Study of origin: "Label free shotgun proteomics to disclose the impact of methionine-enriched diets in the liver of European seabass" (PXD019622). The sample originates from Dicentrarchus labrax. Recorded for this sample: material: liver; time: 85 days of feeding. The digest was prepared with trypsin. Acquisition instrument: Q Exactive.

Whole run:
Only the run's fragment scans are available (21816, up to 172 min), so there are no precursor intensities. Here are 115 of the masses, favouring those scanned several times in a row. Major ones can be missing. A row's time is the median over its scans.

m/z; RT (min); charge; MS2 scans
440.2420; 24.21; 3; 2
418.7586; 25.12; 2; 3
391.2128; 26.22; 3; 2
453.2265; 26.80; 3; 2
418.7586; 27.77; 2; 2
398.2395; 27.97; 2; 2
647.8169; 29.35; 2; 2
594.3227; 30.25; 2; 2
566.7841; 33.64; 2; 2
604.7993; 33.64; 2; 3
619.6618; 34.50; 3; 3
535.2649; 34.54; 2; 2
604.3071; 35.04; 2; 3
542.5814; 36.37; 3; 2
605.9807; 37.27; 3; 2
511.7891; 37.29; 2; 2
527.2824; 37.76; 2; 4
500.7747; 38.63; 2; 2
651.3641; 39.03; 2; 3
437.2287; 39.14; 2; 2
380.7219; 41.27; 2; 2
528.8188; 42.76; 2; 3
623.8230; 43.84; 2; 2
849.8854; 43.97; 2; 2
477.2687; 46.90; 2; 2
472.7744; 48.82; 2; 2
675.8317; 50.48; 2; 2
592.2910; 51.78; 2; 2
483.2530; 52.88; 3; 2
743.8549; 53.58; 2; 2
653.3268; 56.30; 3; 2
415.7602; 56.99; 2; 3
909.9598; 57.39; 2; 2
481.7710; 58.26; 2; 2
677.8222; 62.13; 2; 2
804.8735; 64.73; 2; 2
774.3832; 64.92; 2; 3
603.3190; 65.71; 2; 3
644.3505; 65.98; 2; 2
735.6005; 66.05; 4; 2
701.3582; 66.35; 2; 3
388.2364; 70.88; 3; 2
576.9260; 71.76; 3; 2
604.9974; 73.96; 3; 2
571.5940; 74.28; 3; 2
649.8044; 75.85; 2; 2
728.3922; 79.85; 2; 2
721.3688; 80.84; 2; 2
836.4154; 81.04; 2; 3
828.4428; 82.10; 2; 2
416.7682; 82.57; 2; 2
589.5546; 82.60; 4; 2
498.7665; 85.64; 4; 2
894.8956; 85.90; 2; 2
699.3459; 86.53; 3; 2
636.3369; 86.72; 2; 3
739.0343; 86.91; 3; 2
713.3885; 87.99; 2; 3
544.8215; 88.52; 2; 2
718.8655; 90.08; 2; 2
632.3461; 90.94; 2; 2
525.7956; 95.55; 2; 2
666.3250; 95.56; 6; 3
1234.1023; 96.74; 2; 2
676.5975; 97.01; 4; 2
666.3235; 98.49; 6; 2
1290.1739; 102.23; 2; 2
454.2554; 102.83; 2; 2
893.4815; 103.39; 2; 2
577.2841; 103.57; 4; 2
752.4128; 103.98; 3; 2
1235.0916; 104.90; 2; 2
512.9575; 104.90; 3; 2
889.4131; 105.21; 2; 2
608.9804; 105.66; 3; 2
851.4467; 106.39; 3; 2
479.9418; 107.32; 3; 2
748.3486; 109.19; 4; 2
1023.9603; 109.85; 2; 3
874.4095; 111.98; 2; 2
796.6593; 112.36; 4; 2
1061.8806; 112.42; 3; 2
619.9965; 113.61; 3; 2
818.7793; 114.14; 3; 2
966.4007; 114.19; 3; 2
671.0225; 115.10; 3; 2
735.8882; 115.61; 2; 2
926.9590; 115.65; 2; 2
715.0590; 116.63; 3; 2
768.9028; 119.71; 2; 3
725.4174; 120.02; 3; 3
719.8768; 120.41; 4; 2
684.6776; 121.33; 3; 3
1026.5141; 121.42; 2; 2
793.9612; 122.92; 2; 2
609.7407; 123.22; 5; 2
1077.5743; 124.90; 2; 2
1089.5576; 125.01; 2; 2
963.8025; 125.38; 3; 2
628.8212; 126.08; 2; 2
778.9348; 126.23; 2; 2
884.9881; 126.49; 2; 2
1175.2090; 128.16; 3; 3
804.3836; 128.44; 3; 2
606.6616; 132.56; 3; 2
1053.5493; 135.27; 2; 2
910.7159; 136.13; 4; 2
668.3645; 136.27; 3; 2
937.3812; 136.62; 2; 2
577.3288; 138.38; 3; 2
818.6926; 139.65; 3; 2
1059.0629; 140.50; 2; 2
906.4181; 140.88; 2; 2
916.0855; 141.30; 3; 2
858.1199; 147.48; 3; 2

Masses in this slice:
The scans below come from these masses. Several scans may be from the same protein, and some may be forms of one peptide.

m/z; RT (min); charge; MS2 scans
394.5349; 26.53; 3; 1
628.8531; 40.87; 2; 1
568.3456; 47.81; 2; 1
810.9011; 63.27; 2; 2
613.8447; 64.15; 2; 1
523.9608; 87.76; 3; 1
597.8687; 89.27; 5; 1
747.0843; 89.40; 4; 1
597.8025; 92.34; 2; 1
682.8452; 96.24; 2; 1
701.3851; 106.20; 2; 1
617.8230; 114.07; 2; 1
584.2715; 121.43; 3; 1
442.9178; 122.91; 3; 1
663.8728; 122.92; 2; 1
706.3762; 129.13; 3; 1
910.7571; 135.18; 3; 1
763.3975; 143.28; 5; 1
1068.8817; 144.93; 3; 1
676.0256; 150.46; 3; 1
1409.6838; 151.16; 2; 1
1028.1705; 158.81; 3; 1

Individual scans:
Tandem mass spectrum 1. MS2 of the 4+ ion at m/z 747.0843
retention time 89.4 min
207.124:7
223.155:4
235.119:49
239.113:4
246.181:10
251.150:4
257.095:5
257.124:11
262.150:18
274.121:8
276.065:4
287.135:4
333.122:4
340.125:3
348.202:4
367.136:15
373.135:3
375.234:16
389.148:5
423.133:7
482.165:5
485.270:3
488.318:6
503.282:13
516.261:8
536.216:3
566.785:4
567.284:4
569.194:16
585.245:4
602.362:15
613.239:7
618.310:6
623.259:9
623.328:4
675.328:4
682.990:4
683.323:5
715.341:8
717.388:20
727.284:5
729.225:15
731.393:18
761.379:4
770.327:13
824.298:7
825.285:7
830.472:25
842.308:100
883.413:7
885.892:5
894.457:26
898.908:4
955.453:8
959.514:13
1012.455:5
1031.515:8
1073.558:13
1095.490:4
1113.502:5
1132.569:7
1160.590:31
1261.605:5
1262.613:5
Labelled peaks:
246.181: y2
503.282: y4
618.310: y5
731.393: y6
894.457: y7
1031.515: y8
516.261: y8²⁺
1132.569: y9
566.785: y9²⁺
1261.605: y10
761.379: y12²⁺
898.908: y14²⁺
955.453: y15²⁺
682.990: y16³⁺
715.341: y17³⁺
274.121: b2
613.239: b5
727.284: b6
842.308: b7
485.270: y4-H2O
824.298: b7-H2O
825.285: b7-NH3
585.245: a5
207.124: PH-CO internal
223.155: HL-CO internal
235.119: PH internal
239.113: TH internal
251.150: HL internal
276.065: C[+57.0215]D internal
340.125: SDH internal
348.202: PHL internal
367.136: DHN internal
373.135: DEQ internal
389.148: LC[+57.0215]D internal
423.133: C[+57.0215]DF internal
482.165: DHND internal
536.216: LC[+57.0215]DF internal
623.259: PHLC[+57.0215]D internal
770.327: PHLC[+57.0215]DF internal
567.284: y9²⁺ isotope
683.323: y16³⁺ isotope
1262.613: y10 isotope
Candidate: LC[+57.0215]SDHNDPHLC[+57.0215]DFIETHYLDEQVK
ID confidence: 0.99
Not ruled out: none
Source protein: Ferritin (LOC127351862, A0A8C4I394)

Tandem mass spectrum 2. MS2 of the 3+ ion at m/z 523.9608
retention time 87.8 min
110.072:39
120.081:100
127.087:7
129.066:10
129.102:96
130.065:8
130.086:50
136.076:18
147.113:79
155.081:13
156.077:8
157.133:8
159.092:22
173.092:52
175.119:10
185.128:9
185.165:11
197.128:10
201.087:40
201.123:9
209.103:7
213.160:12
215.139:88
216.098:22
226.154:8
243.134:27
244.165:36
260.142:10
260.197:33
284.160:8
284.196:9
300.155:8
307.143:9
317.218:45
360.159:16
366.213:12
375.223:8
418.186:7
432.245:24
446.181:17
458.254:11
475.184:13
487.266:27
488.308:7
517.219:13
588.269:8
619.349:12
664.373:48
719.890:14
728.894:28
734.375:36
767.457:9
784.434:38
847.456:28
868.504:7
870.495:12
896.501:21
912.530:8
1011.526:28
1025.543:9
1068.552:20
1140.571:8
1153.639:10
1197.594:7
Labelled peaks:
147.113: y1
260.197: y2
317.218: y3
432.245: y4
870.495: y8
664.373: y12²⁺
728.894: y13²⁺
243.134: b2
300.155: b3
129.102: y1-H2O
130.086: y1-NH3
719.890: y13-H2O²⁺
215.139: a2
458.254: GMLR internal
Candidate: LEGMLRPLVEN[+0.9840]GLK
ID confidence: 0.98
Not ruled out: none
Source protein: Delta-aminolevulinic acid dehydratase (alad, A0A8P4FZ35)

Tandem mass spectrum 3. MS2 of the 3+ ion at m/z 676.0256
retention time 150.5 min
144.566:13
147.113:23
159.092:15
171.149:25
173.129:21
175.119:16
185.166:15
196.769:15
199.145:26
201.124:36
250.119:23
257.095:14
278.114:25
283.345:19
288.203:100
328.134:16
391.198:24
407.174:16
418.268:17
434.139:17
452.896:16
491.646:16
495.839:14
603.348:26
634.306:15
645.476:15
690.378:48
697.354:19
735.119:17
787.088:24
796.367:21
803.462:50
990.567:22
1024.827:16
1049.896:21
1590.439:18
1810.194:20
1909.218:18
Labelled peaks:
175.119: y1
288.203: y2
603.348: y5
690.378: y6
803.462: y7
278.114: b2
391.198: b3
796.367: b6
250.119: a2
Candidate: NYLQNYIQSVLSSIDLR
ID confidence: 0.99
Not ruled out: none
Source protein: Phosphoglucomutase 5 (pgm5, A0A8C4I7J5)

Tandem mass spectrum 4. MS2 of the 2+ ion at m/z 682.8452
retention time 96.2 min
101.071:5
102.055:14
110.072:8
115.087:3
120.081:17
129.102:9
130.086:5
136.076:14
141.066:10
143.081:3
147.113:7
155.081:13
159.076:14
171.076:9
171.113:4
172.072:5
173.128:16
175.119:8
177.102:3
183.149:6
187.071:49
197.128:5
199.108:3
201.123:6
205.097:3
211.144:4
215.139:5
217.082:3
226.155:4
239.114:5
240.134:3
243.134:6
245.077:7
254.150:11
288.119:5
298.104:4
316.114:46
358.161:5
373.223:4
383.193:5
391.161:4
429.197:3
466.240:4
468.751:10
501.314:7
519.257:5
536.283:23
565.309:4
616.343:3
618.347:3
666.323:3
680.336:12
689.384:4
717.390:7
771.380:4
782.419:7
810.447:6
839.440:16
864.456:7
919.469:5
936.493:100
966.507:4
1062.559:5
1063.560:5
Labelled peaks:
175.119: y1
536.283: y4
782.419: y6
839.440: y7
936.493: y8
468.751: y8²⁺
187.071: b2
316.114: b3
429.197: b4
519.257: y4-NH3
666.323: y5-NH3
919.469: y8-NH3
298.104: b3-H2O
159.076: a2
288.119: a3
155.081: PG internal
183.149: LP-CO internal
211.144: LP internal
215.139: EL-CO internal
217.082: DE-CO internal
243.134: EL internal
245.077: DE internal
254.150: PGV internal
358.161: DEL internal
102.055: immonium E
120.081: immonium F
136.076: immonium Y
Candidate: ADELPGVFPYTR
ID confidence: 0.99
Not ruled out: none
Source protein: Methylmalonyl-CoA mutase, mitochondrial (mmut, A0A8C4I3N6)

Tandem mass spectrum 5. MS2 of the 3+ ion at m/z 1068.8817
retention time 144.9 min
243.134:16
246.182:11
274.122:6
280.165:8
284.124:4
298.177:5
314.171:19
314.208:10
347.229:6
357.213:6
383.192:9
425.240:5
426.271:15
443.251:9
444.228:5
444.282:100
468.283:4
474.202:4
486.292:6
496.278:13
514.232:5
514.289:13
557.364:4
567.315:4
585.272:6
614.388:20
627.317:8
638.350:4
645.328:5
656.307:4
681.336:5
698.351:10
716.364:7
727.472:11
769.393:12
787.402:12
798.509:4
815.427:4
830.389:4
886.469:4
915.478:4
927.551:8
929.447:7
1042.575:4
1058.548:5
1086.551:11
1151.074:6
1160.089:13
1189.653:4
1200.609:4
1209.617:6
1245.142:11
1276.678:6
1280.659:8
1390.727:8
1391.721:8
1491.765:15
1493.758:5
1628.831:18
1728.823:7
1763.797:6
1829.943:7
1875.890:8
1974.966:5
Labelled peaks:
246.182: y2
347.229: y3
444.282: y4
557.364: y5
614.388: y6
727.472: y7
798.509: y8
927.551: y9
1042.575: y10
1189.653: y11
1276.678: y12
1390.727: y13
1491.765: y14
1628.831: y15
1086.551: y21²⁺
1160.089: y22²⁺
1209.617: y23²⁺
1245.142: y24²⁺
1280.659: y25²⁺
314.208: b3
443.251: b4
514.289: b5
645.328: b6
716.364: b7
787.402: b8
886.469: b9
426.271: y4-H2O
1151.074: y22-H2O²⁺
1200.609: y23-H2O²⁺
1493.758: y29-H2O²⁺
425.240: b4-H2O
496.278: b5-H2O
627.317: b6-H2O
698.351: b7-H2O
769.393: b8-H2O
486.292: a5
243.134: IE internal
274.122: AMA internal
280.165: PTV-H2O internal
298.177: PTV internal
314.171: IEA internal
1391.721: y13 isotope
Candidate: TVIEAMAAVFGGTQSLHTNSFDEALGLPTVK
ID confidence: 0.99
Not ruled out: none
Source protein: Methylmalonyl-CoA mutase, mitochondrial (mmut, A0A8C4I3N6)

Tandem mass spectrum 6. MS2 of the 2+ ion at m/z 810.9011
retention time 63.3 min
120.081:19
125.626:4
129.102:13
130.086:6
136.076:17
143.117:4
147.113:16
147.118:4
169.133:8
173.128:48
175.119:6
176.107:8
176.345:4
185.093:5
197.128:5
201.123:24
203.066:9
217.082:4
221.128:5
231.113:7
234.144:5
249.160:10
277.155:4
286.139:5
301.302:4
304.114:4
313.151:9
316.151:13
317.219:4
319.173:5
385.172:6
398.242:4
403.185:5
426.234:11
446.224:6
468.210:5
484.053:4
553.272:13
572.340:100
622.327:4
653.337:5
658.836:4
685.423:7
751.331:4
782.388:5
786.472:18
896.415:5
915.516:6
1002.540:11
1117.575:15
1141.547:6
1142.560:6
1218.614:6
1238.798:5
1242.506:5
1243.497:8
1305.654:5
Labelled peaks:
147.113: y1
572.340: y6
685.423: y7
786.472: y8
915.516: y9
1002.540: y10
1117.575: y11
1218.614: y12
1305.654: y13
201.123: b2
316.151: b3
403.185: b4
129.102: y1-H2O
130.086: y1-NH3
385.172: b4-H2O
173.128: a2
185.093: PS internal
203.066: DS internal
217.082: TD internal
304.114: DST internal
313.151: PSGA internal
426.234: PSGAL internal
Candidate: SLDSTDSETIPSGALK
ID confidence: 0.99
Not ruled out: none
Source protein: WD repeat-containing protein 44 (wdr44, A0A8C4DL46)

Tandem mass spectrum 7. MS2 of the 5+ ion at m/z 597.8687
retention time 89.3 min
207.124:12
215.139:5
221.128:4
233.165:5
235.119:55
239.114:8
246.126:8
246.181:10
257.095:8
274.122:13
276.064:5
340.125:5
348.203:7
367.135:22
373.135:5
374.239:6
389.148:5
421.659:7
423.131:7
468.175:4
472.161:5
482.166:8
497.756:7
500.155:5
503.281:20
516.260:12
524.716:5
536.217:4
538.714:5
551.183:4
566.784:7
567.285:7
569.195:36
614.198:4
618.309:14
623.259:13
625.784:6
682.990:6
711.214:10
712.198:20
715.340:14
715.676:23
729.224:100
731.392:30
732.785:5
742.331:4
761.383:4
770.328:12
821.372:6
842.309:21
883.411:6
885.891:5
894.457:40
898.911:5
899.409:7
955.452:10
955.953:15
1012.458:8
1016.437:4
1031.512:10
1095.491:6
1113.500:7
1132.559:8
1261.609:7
Same neutral mass as scan 1, in a different charge state and at about the same time. Recurring here: scan 1's y9, y9²⁺, y10, y12²⁺, y14²⁺, y15²⁺, y16³⁺ and y17³⁺.
Labelled peaks:
246.181: y2
374.239: y3
503.281: y4
618.309: y5
731.392: y6
894.457: y7
1031.512: y8
516.260: y8²⁺
1132.559: y9
566.784: y9²⁺
1261.609: y10
761.383: y12²⁺
898.911: y14²⁺
955.452: y15²⁺
682.990: y16³⁺
715.340: y17³⁺
274.122: b2
842.309: b7
421.659: b7²⁺
538.714: b9²⁺
732.785: b12²⁺
246.126: a2
340.125: SDH internal
348.203: PHL internal
367.135: DHN internal
373.135: DEQ internal
389.148: LC[+57.0215]D internal
423.131: C[+57.0215]DF internal
482.166: DHND internal
500.155: C[+57.0215]SDH internal
536.217: LC[+57.0215]DF internal
623.259: PHLC[+57.0215]D internal
770.328: PHLC[+57.0215]DF internal
567.285: y9²⁺ isotope
715.676: y17³⁺ isotope
899.409: y14²⁺ isotope
955.953: y15²⁺ isotope
Candidate: LC[+57.0215]SDHNDPHLC[+57.0215]DFIETHYLDEQVK
ID confidence: 0.99
Not ruled out: none
Source protein: Ferritin (LOC127351862, A0A8C4I394)

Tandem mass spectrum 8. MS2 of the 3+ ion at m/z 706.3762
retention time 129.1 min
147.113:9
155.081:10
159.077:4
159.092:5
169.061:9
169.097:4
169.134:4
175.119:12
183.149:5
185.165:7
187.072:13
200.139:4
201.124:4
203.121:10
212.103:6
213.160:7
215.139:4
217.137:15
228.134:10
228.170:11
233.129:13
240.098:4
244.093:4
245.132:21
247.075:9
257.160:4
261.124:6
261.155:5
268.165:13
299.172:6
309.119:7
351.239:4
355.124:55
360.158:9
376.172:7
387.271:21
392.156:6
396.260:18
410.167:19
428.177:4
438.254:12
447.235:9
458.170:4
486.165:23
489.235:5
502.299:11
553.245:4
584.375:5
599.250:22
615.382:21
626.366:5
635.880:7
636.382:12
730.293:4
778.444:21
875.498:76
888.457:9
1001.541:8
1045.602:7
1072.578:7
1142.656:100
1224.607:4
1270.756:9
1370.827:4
Labelled peaks:
175.119: y1
387.271: y3
502.299: y4
615.382: y5
778.444: y6
875.498: y7
438.254: y7²⁺
1045.602: y9
1142.656: y10
1270.756: y11
635.880: y11²⁺
187.072: b2
257.160: y2-NH3
169.061: b2-H2O
240.098: b3-H2O
355.124: b4-H2O
486.165: b5-H2O
599.250: b6-H2O
730.293: b7-H2O
1224.607: b12-H2O
159.077: a2
155.081: PG internal
185.165: IV-CO internal
213.160: IV internal
217.137: ML-CO internal
228.170: VK internal
233.129: PY-CO internal
244.093: GAD internal
245.132: ML internal
247.075: DM internal
261.124: PY internal
268.165: PGL internal
360.158: DML internal
376.172: MLM internal
396.260: KPGL internal
489.235: PYLD internal
Candidate: EGADMLMVKPGLPYLDIVR
ID confidence: 0.99
Not ruled out: none
Source protein: Delta-aminolevulinic acid dehydratase (alad, A0A8P4FZ35)

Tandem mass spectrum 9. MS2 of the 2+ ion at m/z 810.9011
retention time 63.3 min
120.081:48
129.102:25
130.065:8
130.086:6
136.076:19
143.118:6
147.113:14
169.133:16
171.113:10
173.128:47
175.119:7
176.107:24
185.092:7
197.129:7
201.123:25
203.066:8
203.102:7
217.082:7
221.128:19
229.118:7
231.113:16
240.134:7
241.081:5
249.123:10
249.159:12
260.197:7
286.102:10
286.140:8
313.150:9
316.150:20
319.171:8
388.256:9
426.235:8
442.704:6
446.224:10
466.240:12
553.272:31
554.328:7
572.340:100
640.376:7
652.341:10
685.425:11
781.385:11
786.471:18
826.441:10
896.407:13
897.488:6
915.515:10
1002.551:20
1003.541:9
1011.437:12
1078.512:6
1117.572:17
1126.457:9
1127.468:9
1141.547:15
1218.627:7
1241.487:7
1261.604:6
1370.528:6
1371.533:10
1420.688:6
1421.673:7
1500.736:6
Same precursor as scan 6 and at about the same time. Recurring here: that scan's y1, y6, y7, y8, y9, y10, y11 and y12.
Labelled peaks:
147.113: y1
260.197: y2
388.256: y4
572.340: y6
685.425: y7
786.471: y8
915.515: y9
1002.551: y10
1117.572: y11
1218.627: y12
1420.688: y14
201.123: b2
316.150: b3
129.102: y1-H2O
130.086: y1-NH3
554.328: y6-H2O
173.128: a2
313.150: PSGA internal
426.235: PSGAL internal
Candidate: SLDSTDSETIPSGALK
ID confidence: 0.99
Not ruled out: none
Source protein: WD repeat-containing protein 44 (wdr44, A0A8C4DL46)

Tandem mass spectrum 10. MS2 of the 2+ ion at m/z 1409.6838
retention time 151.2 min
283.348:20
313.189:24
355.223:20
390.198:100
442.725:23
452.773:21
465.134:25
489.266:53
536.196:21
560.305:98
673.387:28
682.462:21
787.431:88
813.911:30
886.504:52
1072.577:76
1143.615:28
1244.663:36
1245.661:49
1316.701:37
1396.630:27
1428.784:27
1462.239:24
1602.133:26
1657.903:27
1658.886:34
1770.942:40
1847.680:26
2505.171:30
Labelled peaks:
390.198: y4
489.266: y5
560.305: y6
673.387: y7
787.431: y8
886.504: y9
1072.577: y10
1143.615: y11
1244.663: y12
1428.784: y14
1657.903: y16
313.189: QLA internal
1245.661: y12 isotope
Candidate: MQEQDEDATLTQLATAWVNIAVGGEK
ID confidence: 0.90
Not ruled out: none
Source protein: Coatomer subunit epsilon (A0A8C4HGC4)

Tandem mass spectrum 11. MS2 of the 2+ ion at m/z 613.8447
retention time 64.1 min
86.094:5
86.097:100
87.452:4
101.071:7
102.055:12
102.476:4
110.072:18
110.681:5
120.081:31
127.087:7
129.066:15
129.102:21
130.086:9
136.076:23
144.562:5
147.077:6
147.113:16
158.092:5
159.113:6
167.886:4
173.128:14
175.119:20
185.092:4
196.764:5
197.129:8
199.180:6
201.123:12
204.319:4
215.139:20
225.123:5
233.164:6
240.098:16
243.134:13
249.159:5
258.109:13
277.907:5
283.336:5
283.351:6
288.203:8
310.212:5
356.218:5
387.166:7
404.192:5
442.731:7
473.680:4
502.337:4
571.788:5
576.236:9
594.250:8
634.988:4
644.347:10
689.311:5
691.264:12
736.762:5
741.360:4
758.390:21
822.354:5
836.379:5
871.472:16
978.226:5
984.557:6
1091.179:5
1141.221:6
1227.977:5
Labelled peaks:
175.119: y1
288.203: y2
644.347: y5
758.390: y6
871.472: y7
984.557: y8
243.134: b2
356.218: b3
158.092: y1-NH3
741.360: y6-NH3
225.123: b2-H2O
102.055: a1
215.139: a2
86.097: immonium L/I
101.071: immonium Q
Candidate: ELLLNNNQLR
ID confidence: 0.99
Not ruled out: none
Source protein: poly(A)-specific ribonuclease (LOC127374374, A0A8P4G5Y7)

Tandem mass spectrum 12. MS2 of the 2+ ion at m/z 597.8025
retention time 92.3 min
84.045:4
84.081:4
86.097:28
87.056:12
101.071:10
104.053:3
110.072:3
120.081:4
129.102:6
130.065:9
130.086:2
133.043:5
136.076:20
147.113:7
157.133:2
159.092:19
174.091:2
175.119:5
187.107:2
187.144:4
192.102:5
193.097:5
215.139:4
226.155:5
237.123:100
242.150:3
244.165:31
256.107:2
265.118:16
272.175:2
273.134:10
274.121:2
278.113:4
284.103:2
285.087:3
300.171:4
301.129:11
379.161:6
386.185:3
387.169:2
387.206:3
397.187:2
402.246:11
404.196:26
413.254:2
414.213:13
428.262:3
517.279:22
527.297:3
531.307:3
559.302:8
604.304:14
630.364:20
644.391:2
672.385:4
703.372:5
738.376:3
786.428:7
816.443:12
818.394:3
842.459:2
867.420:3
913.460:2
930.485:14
Labelled peaks:
147.113: y1
244.165: y2
404.196: y3
517.279: y4
630.364: y5
816.443: y6
930.485: y7
265.118: b2
379.161: b3
129.102: y1-H2O
130.086: y1-NH3
226.155: y2-H2O
386.185: y3-H2O
387.169: y3-NH3
913.460: y7-NH3
237.123: a2
272.175: WL-CO internal
273.134: NW-CO internal
274.121: LC[+57.0215] internal
278.113: YN internal
300.171: WL internal
301.129: NW internal
387.206: LLC[+57.0215] internal
413.254: WLL internal
414.213: NWL internal
527.297: NWLL internal
84.081: immonium K-NH3
86.097: immonium L/I
87.056: immonium N
133.043: immonium C(cam)
136.076: immonium Y
159.092: immonium W
Candidate: TYNWLLC[+57.0215]PK
ID confidence: 0.99
Not ruled out: none
Source protein: Alpha-2-macroglobulin (LOC127362165, A0A8P4G730)

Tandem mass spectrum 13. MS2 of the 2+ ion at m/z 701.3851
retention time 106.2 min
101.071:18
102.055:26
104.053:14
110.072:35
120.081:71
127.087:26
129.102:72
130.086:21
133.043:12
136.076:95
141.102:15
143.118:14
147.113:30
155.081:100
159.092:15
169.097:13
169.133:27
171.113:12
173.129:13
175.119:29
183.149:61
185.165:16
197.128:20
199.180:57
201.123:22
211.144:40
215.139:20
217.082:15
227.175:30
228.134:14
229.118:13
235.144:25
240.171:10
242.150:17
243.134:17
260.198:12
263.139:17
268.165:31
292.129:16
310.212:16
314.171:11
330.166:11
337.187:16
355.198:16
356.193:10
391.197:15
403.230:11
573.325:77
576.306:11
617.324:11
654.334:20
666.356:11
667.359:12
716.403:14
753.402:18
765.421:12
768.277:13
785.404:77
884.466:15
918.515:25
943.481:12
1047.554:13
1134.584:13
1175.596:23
Labelled peaks:
147.113: y1
260.198: y2
573.325: y5
785.404: y7
884.466: y8
1175.596: y11
227.175: b2
129.102: y1-H2O
130.086: y1-NH3
199.180: a2
292.129: SGF internal
330.166: ESL internal
391.197: SGFV internal
102.055: immonium E
120.081: immonium F
Candidate: ILSGFVPDPESLK
ID confidence: 0.99
Not ruled out: none
Source protein: a variant or close relative of Alpha-2-macroglobulin (LOC127362165, A0A8P4G730)

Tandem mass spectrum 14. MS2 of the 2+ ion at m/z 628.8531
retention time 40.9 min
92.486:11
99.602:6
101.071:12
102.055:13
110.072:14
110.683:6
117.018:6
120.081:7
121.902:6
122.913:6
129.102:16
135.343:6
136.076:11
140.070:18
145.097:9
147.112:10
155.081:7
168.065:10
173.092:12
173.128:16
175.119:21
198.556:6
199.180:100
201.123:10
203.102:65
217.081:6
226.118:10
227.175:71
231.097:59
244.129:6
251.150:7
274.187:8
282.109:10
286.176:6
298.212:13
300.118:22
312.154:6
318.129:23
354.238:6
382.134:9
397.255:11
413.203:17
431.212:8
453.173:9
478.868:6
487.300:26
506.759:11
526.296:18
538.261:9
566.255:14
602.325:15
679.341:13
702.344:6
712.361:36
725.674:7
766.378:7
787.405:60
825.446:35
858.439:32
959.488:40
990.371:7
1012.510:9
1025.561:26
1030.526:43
Labelled peaks:
175.119: y1
274.187: y2
487.300: y4
602.325: y5
787.405: y7
858.439: y8
959.488: y9
1030.526: y10
227.175: b2
298.212: b3
1012.510: y10-H2O
506.759: y10-H2O²⁺
199.180: a2
145.097: AT-CO internal
155.081: AT-H2O internal
173.092: AT internal
226.118: ATA-H2O internal
244.129: ATA internal
286.176: LAT internal
101.071: immonium Q
Candidate: LLATAGQDNVVR
ID confidence: 0.99
Not ruled out: none
Source protein: WD repeat-containing protein 44 (wdr44, A0A8C4DL46)

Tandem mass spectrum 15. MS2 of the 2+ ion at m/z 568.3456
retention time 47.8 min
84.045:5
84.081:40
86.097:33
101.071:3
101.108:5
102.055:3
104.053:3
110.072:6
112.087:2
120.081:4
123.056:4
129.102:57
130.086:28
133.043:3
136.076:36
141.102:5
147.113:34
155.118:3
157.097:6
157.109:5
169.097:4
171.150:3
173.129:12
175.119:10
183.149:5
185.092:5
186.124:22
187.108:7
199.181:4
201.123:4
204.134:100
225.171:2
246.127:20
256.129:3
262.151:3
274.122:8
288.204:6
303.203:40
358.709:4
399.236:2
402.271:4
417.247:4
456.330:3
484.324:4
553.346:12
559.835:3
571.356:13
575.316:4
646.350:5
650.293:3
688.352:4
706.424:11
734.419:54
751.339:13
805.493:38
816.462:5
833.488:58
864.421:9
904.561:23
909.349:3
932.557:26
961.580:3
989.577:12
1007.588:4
Labelled peaks:
147.113: y1
204.134: y2
303.203: y3
402.271: y4
484.324: b4
571.356: b5
734.419: b6
833.488: b7
417.247: b7²⁺
932.557: b8
989.577: b9
129.102: y1-H2O
130.086: y1-NH3
186.124: y2-H2O
187.108: y2-NH3
961.580: y9-H2O
553.346: b5-H2O
358.709: b6-H2O²⁺
816.462: b7-NH3
456.330: a4
706.424: a6
805.493: a7
904.561: a8
559.835: prec-NH3²⁺
157.097: VG internal
173.129: IS-CO internal
201.123: IS internal
84.081: immonium K-NH3
86.097: immonium L/I
101.108: immonium K
112.087: immonium R-NH3
136.076: immonium Y
Candidate: RITISYVVGK
ID confidence: 0.99
Not ruled out: none
Source protein: Alpha-2-macroglobulin (LOC127362165, A0A8P4G730)

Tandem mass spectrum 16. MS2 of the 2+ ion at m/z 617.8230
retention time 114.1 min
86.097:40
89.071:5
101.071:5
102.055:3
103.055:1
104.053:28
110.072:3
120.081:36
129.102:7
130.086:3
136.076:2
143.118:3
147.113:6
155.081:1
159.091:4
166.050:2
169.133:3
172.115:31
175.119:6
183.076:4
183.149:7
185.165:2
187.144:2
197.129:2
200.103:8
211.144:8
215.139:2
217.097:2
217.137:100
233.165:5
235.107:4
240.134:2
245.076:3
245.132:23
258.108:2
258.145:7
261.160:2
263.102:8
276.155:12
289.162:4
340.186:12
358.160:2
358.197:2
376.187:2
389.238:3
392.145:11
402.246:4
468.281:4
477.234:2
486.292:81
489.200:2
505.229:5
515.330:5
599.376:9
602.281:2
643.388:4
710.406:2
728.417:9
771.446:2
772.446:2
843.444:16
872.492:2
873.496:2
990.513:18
Labelled peaks:
147.113: y1
276.155: y2
389.238: y3
486.292: y4
599.376: y5
728.417: y6
843.444: y7
990.513: y8
245.132: b2
129.102: y1-H2O
130.086: y1-NH3
258.145: y2-H2O
468.281: y4-H2O
710.406: y6-H2O
217.137: a2
183.149: IP-CO internal
211.144: IP internal
233.165: LF-CO internal
235.107: FD-CO internal
245.076: DE internal
261.160: LF internal
263.102: FD internal
340.186: EIP internal
358.160: DEI internal
376.187: LFD internal
392.145: FDE internal
505.229: LFDE internal
86.097: immonium L/I
102.055: immonium E
104.053: immonium M
120.081: immonium F
Candidate: MLFDEIPLEK
ID confidence: 0.99
Not ruled out: none
Source protein: Methylmalonyl-CoA mutase, mitochondrial (mmut, A0A8C4I3N6)

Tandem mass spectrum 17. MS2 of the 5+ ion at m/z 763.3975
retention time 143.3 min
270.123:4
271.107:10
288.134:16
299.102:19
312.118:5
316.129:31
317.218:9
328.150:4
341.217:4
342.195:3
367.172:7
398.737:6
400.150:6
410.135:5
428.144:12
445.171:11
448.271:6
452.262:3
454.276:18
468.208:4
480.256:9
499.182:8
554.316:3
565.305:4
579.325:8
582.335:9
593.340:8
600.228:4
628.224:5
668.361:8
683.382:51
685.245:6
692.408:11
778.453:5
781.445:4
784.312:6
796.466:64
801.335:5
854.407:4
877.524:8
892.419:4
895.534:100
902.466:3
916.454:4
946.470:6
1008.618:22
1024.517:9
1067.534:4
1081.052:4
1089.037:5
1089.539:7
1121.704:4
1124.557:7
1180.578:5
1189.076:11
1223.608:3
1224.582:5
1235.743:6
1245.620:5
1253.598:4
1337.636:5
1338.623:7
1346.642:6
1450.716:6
Labelled peaks:
317.218: y3
454.276: y4
582.335: y5
683.382: y6
342.195: y6²⁺
796.466: y7
398.737: y7²⁺
895.534: y8
448.271: y8²⁺
1008.618: y9
1121.704: y10
1235.743: y11
316.129: b2
445.171: b3
801.335: b7
1346.642: b24²⁺
565.305: y5-NH3
778.453: y7-H2O
877.524: y8-H2O
1337.636: b12-H2O
1338.623: b12-NH3
1450.716: b26-H2O²⁺
288.134: a2
328.150: PET internal
341.217: VLQ internal
367.172: TQH internal
480.256: LTQH internal
554.316: PETLI internal
668.361: PETLIN internal
Candidate: WEEAEGVLQEALDKDSSHPETLINLIVLTQHLGK
ID confidence: 0.90
Not ruled out: none
Source protein: Coatomer subunit epsilon (A0A8C4HGC4)

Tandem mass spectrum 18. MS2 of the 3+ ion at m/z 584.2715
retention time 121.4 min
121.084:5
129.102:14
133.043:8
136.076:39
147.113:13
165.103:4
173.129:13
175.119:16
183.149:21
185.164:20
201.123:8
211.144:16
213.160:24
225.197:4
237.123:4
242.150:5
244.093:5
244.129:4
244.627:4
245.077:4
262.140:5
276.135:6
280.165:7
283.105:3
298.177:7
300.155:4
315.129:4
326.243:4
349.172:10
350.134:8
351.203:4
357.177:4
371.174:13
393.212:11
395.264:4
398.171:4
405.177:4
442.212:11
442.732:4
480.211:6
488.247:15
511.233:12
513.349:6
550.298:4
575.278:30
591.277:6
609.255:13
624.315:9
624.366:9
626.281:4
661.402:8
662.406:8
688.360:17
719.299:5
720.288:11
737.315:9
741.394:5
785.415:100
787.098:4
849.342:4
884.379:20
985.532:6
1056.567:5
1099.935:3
Labelled peaks:
147.113: y1
262.140: y2
349.172: y3
480.211: y4
609.255: y5
737.315: y6
884.379: y7
242.150: b2
357.177: b3
591.277: b5
129.102: y1-H2O
244.129: y2-H2O
719.299: y6-H2O
720.288: y6-NH3
315.129: QDA internal
350.134: DAY internal
398.171: AYY internal
405.177: FQE internal
136.076: immonium Y
Candidate: LQDAYYIFQEMSDK
ID confidence: 0.99
Not ruled out: none
Source protein: Coatomer subunit epsilon (A0A8C4HGC4)

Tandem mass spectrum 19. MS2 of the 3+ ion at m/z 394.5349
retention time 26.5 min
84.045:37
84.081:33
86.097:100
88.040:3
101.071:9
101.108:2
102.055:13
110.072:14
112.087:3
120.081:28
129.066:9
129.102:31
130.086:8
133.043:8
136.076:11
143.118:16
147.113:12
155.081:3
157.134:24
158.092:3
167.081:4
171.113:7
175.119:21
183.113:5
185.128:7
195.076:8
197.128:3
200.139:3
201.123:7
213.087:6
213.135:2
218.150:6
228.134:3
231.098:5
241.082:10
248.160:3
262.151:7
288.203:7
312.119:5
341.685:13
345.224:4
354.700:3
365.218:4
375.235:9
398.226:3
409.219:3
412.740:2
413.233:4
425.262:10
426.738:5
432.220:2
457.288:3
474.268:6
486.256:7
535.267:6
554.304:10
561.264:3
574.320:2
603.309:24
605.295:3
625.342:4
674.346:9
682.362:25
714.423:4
Labelled peaks:
175.119: y1
288.203: y2
425.262: y3
213.135: y3²⁺
554.304: y4
625.342: y5
682.362: y6
341.685: y6²⁺
398.226: y7²⁺
426.738: y8²⁺
158.092: y1-NH3
241.082: b2-H2O
312.119: b3-H2O
102.055: a1
231.098: a2
228.134: GLG internal
84.045: immonium E-H2O
86.097: immonium L/I
110.072: immonium H
112.087: immonium R-NH3
Candidate: EEAGLGAEHLR
ID confidence: 0.99
Not ruled out: none
Source protein: Bis(5'-nucleosyl)-tetraphosphatase [asymmetrical] (A0A8P4KM82)

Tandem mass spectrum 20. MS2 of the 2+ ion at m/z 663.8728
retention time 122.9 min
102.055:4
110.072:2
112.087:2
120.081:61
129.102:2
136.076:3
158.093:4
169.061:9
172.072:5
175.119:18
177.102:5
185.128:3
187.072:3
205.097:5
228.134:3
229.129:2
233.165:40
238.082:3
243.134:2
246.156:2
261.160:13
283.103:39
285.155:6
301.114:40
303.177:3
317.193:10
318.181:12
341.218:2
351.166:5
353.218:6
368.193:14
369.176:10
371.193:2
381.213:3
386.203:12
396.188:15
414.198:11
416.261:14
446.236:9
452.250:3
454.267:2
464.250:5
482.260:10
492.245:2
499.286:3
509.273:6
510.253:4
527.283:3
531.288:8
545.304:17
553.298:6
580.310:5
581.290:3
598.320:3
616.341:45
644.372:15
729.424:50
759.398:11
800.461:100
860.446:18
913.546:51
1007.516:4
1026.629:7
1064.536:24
Labelled peaks:
175.119: y1
246.156: y2
317.193: y3
446.236: y4
545.304: y5
616.341: y6
729.424: y7
800.461: y8
913.546: y9
1026.629: y10
187.072: b2
301.114: b3
414.198: b4
527.283: b5
598.320: b6
158.093: y1-NH3
229.129: y2-NH3
169.061: b2-H2O
283.103: b3-H2O
396.188: b4-H2O
509.273: b5-H2O
510.253: b5-NH3
580.310: b6-H2O
581.290: b6-NH3
102.055: a1
386.203: a4
499.286: a5
172.072: GN internal
185.128: LA internal
228.134: NL internal
285.155: GNL internal
341.218: NLL internal
371.193: AVEA internal
112.087: immonium R-NH3
Candidate: EGNLLALAVEAAR
ID confidence: 0.99
Not ruled out: none
Source protein: Methylmalonyl-CoA mutase, mitochondrial (mmut, A0A8C4I3N6)
Likely interfering peptide: LFGFTDIDIQR (2+, m/z 662.85): b2 261.160, y2 303.177, b3 318.181, y3 416.261, y4 531.288, y5 644.372, y6 759.398, y7 860.446, y8 1007.516, y9 1064.536

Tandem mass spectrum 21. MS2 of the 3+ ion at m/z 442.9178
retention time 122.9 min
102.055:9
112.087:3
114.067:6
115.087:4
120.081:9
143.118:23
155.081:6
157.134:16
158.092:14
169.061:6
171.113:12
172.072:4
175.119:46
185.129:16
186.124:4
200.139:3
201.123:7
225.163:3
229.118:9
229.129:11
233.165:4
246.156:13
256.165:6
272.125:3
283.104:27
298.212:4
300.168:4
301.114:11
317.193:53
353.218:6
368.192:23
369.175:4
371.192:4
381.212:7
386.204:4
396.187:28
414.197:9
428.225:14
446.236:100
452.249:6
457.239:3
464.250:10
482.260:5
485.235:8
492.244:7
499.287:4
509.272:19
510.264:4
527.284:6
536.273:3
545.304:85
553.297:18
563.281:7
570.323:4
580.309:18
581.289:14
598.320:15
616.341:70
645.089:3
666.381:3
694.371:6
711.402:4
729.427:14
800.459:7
Same neutral mass as scan 20, in a different charge state and at about the same time. The peaks in common include that scan's y1, y2, y3, y4, y5, y6, y7 and y8.
Labelled peaks:
175.119: y1
246.156: y2
317.193: y3
446.236: y4
545.304: y5
616.341: y6
729.427: y7
800.459: y8
301.114: b3
414.197: b4
527.284: b5
598.320: b6
711.402: b7
158.092: y1-NH3
229.129: y2-NH3
300.168: y3-NH3
428.225: y4-H2O
169.061: b2-H2O
283.104: b3-H2O
396.187: b4-H2O
509.272: b5-H2O
580.309: b6-H2O
581.289: b6-NH3
694.371: b7-NH3
102.055: a1
386.204: a4
499.287: a5
570.323: a6
143.118: AV-CO internal
157.134: LA-CO internal
171.113: AV internal
172.072: GN internal
185.129: LA internal
201.123: VE-CO internal
229.118: VE internal
256.165: ALA internal
272.125: EAA internal
298.212: LLA internal
371.192: AVEA internal
112.087: immonium R-NH3
Candidate: EGNLLALAVEAAR
ID confidence: 0.99
Not ruled out: none
Source protein: Methylmalonyl-CoA mutase, mitochondrial (mmut, A0A8C4I3N6)

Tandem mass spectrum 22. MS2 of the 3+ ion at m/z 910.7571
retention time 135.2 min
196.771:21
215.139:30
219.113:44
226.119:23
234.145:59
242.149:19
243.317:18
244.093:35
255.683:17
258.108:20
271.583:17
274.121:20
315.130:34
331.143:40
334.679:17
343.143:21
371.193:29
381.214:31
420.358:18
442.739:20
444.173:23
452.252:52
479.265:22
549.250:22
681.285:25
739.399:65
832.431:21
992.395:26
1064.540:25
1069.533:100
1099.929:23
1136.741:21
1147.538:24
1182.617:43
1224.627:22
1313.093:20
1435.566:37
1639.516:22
Labelled peaks:
234.145: y2
381.214: y3
452.252: y4
739.399: y7
1069.533: y10
1182.617: y11
315.130: b3
444.173: b4
1435.566: b12
331.143: IC[+57.0215]G internal
371.193: QEL internal
Candidate: ADQELMMYSHDNIIC[+57.0215]GITSVAFSK
ID confidence: 0.90
Not ruled out: none
Source protein: G protein subunit beta 4 (LOC127349857, A0A8P4G9J5)

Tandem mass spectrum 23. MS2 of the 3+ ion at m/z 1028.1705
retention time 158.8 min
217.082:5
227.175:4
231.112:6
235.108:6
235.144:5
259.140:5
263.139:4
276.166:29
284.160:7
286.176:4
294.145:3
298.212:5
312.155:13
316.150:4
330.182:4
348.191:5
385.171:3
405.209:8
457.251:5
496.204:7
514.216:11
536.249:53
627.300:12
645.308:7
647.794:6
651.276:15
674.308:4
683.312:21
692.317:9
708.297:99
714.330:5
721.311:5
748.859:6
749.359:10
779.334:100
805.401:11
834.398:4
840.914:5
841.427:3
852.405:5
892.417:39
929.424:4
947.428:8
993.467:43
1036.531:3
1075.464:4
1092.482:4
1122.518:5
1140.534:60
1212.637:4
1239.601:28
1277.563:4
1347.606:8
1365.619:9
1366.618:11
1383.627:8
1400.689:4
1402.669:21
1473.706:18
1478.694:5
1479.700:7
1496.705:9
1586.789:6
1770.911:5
Labelled peaks:
276.166: y2
405.209: y3
536.249: y4
651.276: y5
708.297: y6
779.334: y7
892.417: y8
993.467: y9
1140.534: y10
1239.601: y11
1402.669: y12
1473.706: y13
1586.789: y14
1770.911: y16
217.082: b2
645.308: b6
947.428: b9
1383.627: b13
1496.705: b14
259.140: y2-NH3
1122.518: y10-H2O
841.427: y15-H2O²⁺
312.155: b3-H2O
514.216: b5-H2O
627.300: b6-H2O
714.330: b7-H2O
929.424: b9-H2O
1092.482: b10-H2O
1365.619: b13-H2O
1478.694: b14-H2O
227.175: LL internal
235.108: AY internal
235.144: YV-CO internal
263.139: YV internal
286.176: TAL internal
298.212: ALL internal
316.150: ISD internal
348.191: LAY internal
1366.618: b13-H2O isotope
1479.700: b14-H2O isotope
Candidate: ESISDLSNTYTTALLAYVFTLAGDMETR
ID confidence: 0.99
Not ruled out: none
Source protein: Alpha-2-macroglobulin (LOC127362165, A0A8P4G730)

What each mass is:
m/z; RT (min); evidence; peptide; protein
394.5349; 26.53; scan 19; EEAGLGAEHLR; Bis(5'-nucleosyl)-tetraphosphatase [asymmetrical] (A0A8P4KM82)
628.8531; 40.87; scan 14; LLATAGQDNVVR; wdr44
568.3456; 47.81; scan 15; RITISYVVGK; Alpha-2-macroglobulin (A0A8P4G730)
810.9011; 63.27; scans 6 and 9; SLDSTDSETIPSGALK; wdr44
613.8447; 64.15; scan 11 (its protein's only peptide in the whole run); ELLLNNNQLR; poly(A)-specific ribonuclease (A0A8P4G5Y7) (rests on one peptide)
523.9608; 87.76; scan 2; LEGMLRPLVEN[+0.9840]GLK; alad
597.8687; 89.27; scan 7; LC[+57.0215]SDHNDPHLC[+57.0215]DFIETHYLDEQVK; Ferritin (A0A8C4I394)
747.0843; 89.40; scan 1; LC[+57.0215]SDHNDPHLC[+57.0215]DFIETHYLDEQVK; Ferritin (A0A8C4I394)
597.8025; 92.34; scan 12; TYNWLLC[+57.0215]PK; Alpha-2-macroglobulin (A0A8P4G730)
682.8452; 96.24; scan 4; ADELPGVFPYTR; mmut
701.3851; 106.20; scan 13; ILSGFVPDPESLK; a variant or close relative of Alpha-2-macroglobulin (A0A8P4G730)
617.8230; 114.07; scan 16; MLFDEIPLEK; mmut
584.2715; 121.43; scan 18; LQDAYYIFQEMSDK; Coatomer subunit epsilon (A0A8C4HGC4)
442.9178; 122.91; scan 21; EGNLLALAVEAAR; mmut
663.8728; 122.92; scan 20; EGNLLALAVEAAR; mmut
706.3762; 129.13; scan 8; EGADMLMVKPGLPYLDIVR; alad
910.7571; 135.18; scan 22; ADQELMMYSHDNIIC[+57.0215]GITSVAFSK; G protein subunit beta 4 (A0A8P4G9J5)
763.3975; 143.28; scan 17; WEEAEGVLQEALDKDSSHPETLINLIVLTQHLGK; Coatomer subunit epsilon (A0A8C4HGC4)
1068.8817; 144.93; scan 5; TVIEAMAAVFGGTQSLHTNSFDEALGLPTVK; mmut
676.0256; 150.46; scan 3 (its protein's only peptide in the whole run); NYLQNYIQSVLSSIDLR; pgm5 (rests on one peptide)
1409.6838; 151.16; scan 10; MQEQDEDATLTQLATAWVNIAVGGEK; Coatomer subunit epsilon (A0A8C4HGC4)
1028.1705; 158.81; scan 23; ESISDLSNTYTTALLAYVFTLAGDMETR; Alpha-2-macroglobulin (A0A8P4G730)

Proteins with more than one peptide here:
- Scans 2 and 8: 2 peptides of Delta-aminolevulinic acid dehydratase (alad, A0A8P4FZ35). These scans cover residues 88-101 and 271-289 of its 356 residues.
- Scans 4, 5, 16, 20 and 21: 4 peptides of Methylmalonyl-CoA mutase, mitochondrial (mmut, A0A8C4I3N6). These scans cover residues 86-97, 176-185, 374-404 and 549-561 of its 754 residues.
- Scans 6, 9 and 14: 2 peptides of WD repeat-containing protein 44 (wdr44, A0A8C4DL46). These scans cover residues 518-529 and 864-879 of its 904 residues.
- Scans 10, 17 and 18: 3 peptides of Coatomer subunit epsilon (A0A8C4HGC4). These scans cover residues 183-222 and 243-276 of its 321 residues.
- Scans 12, 13, 15 and 23: 4 peptides of Alpha-2-macroglobulin (LOC127362165, A0A8P4G730) or of its close relatives.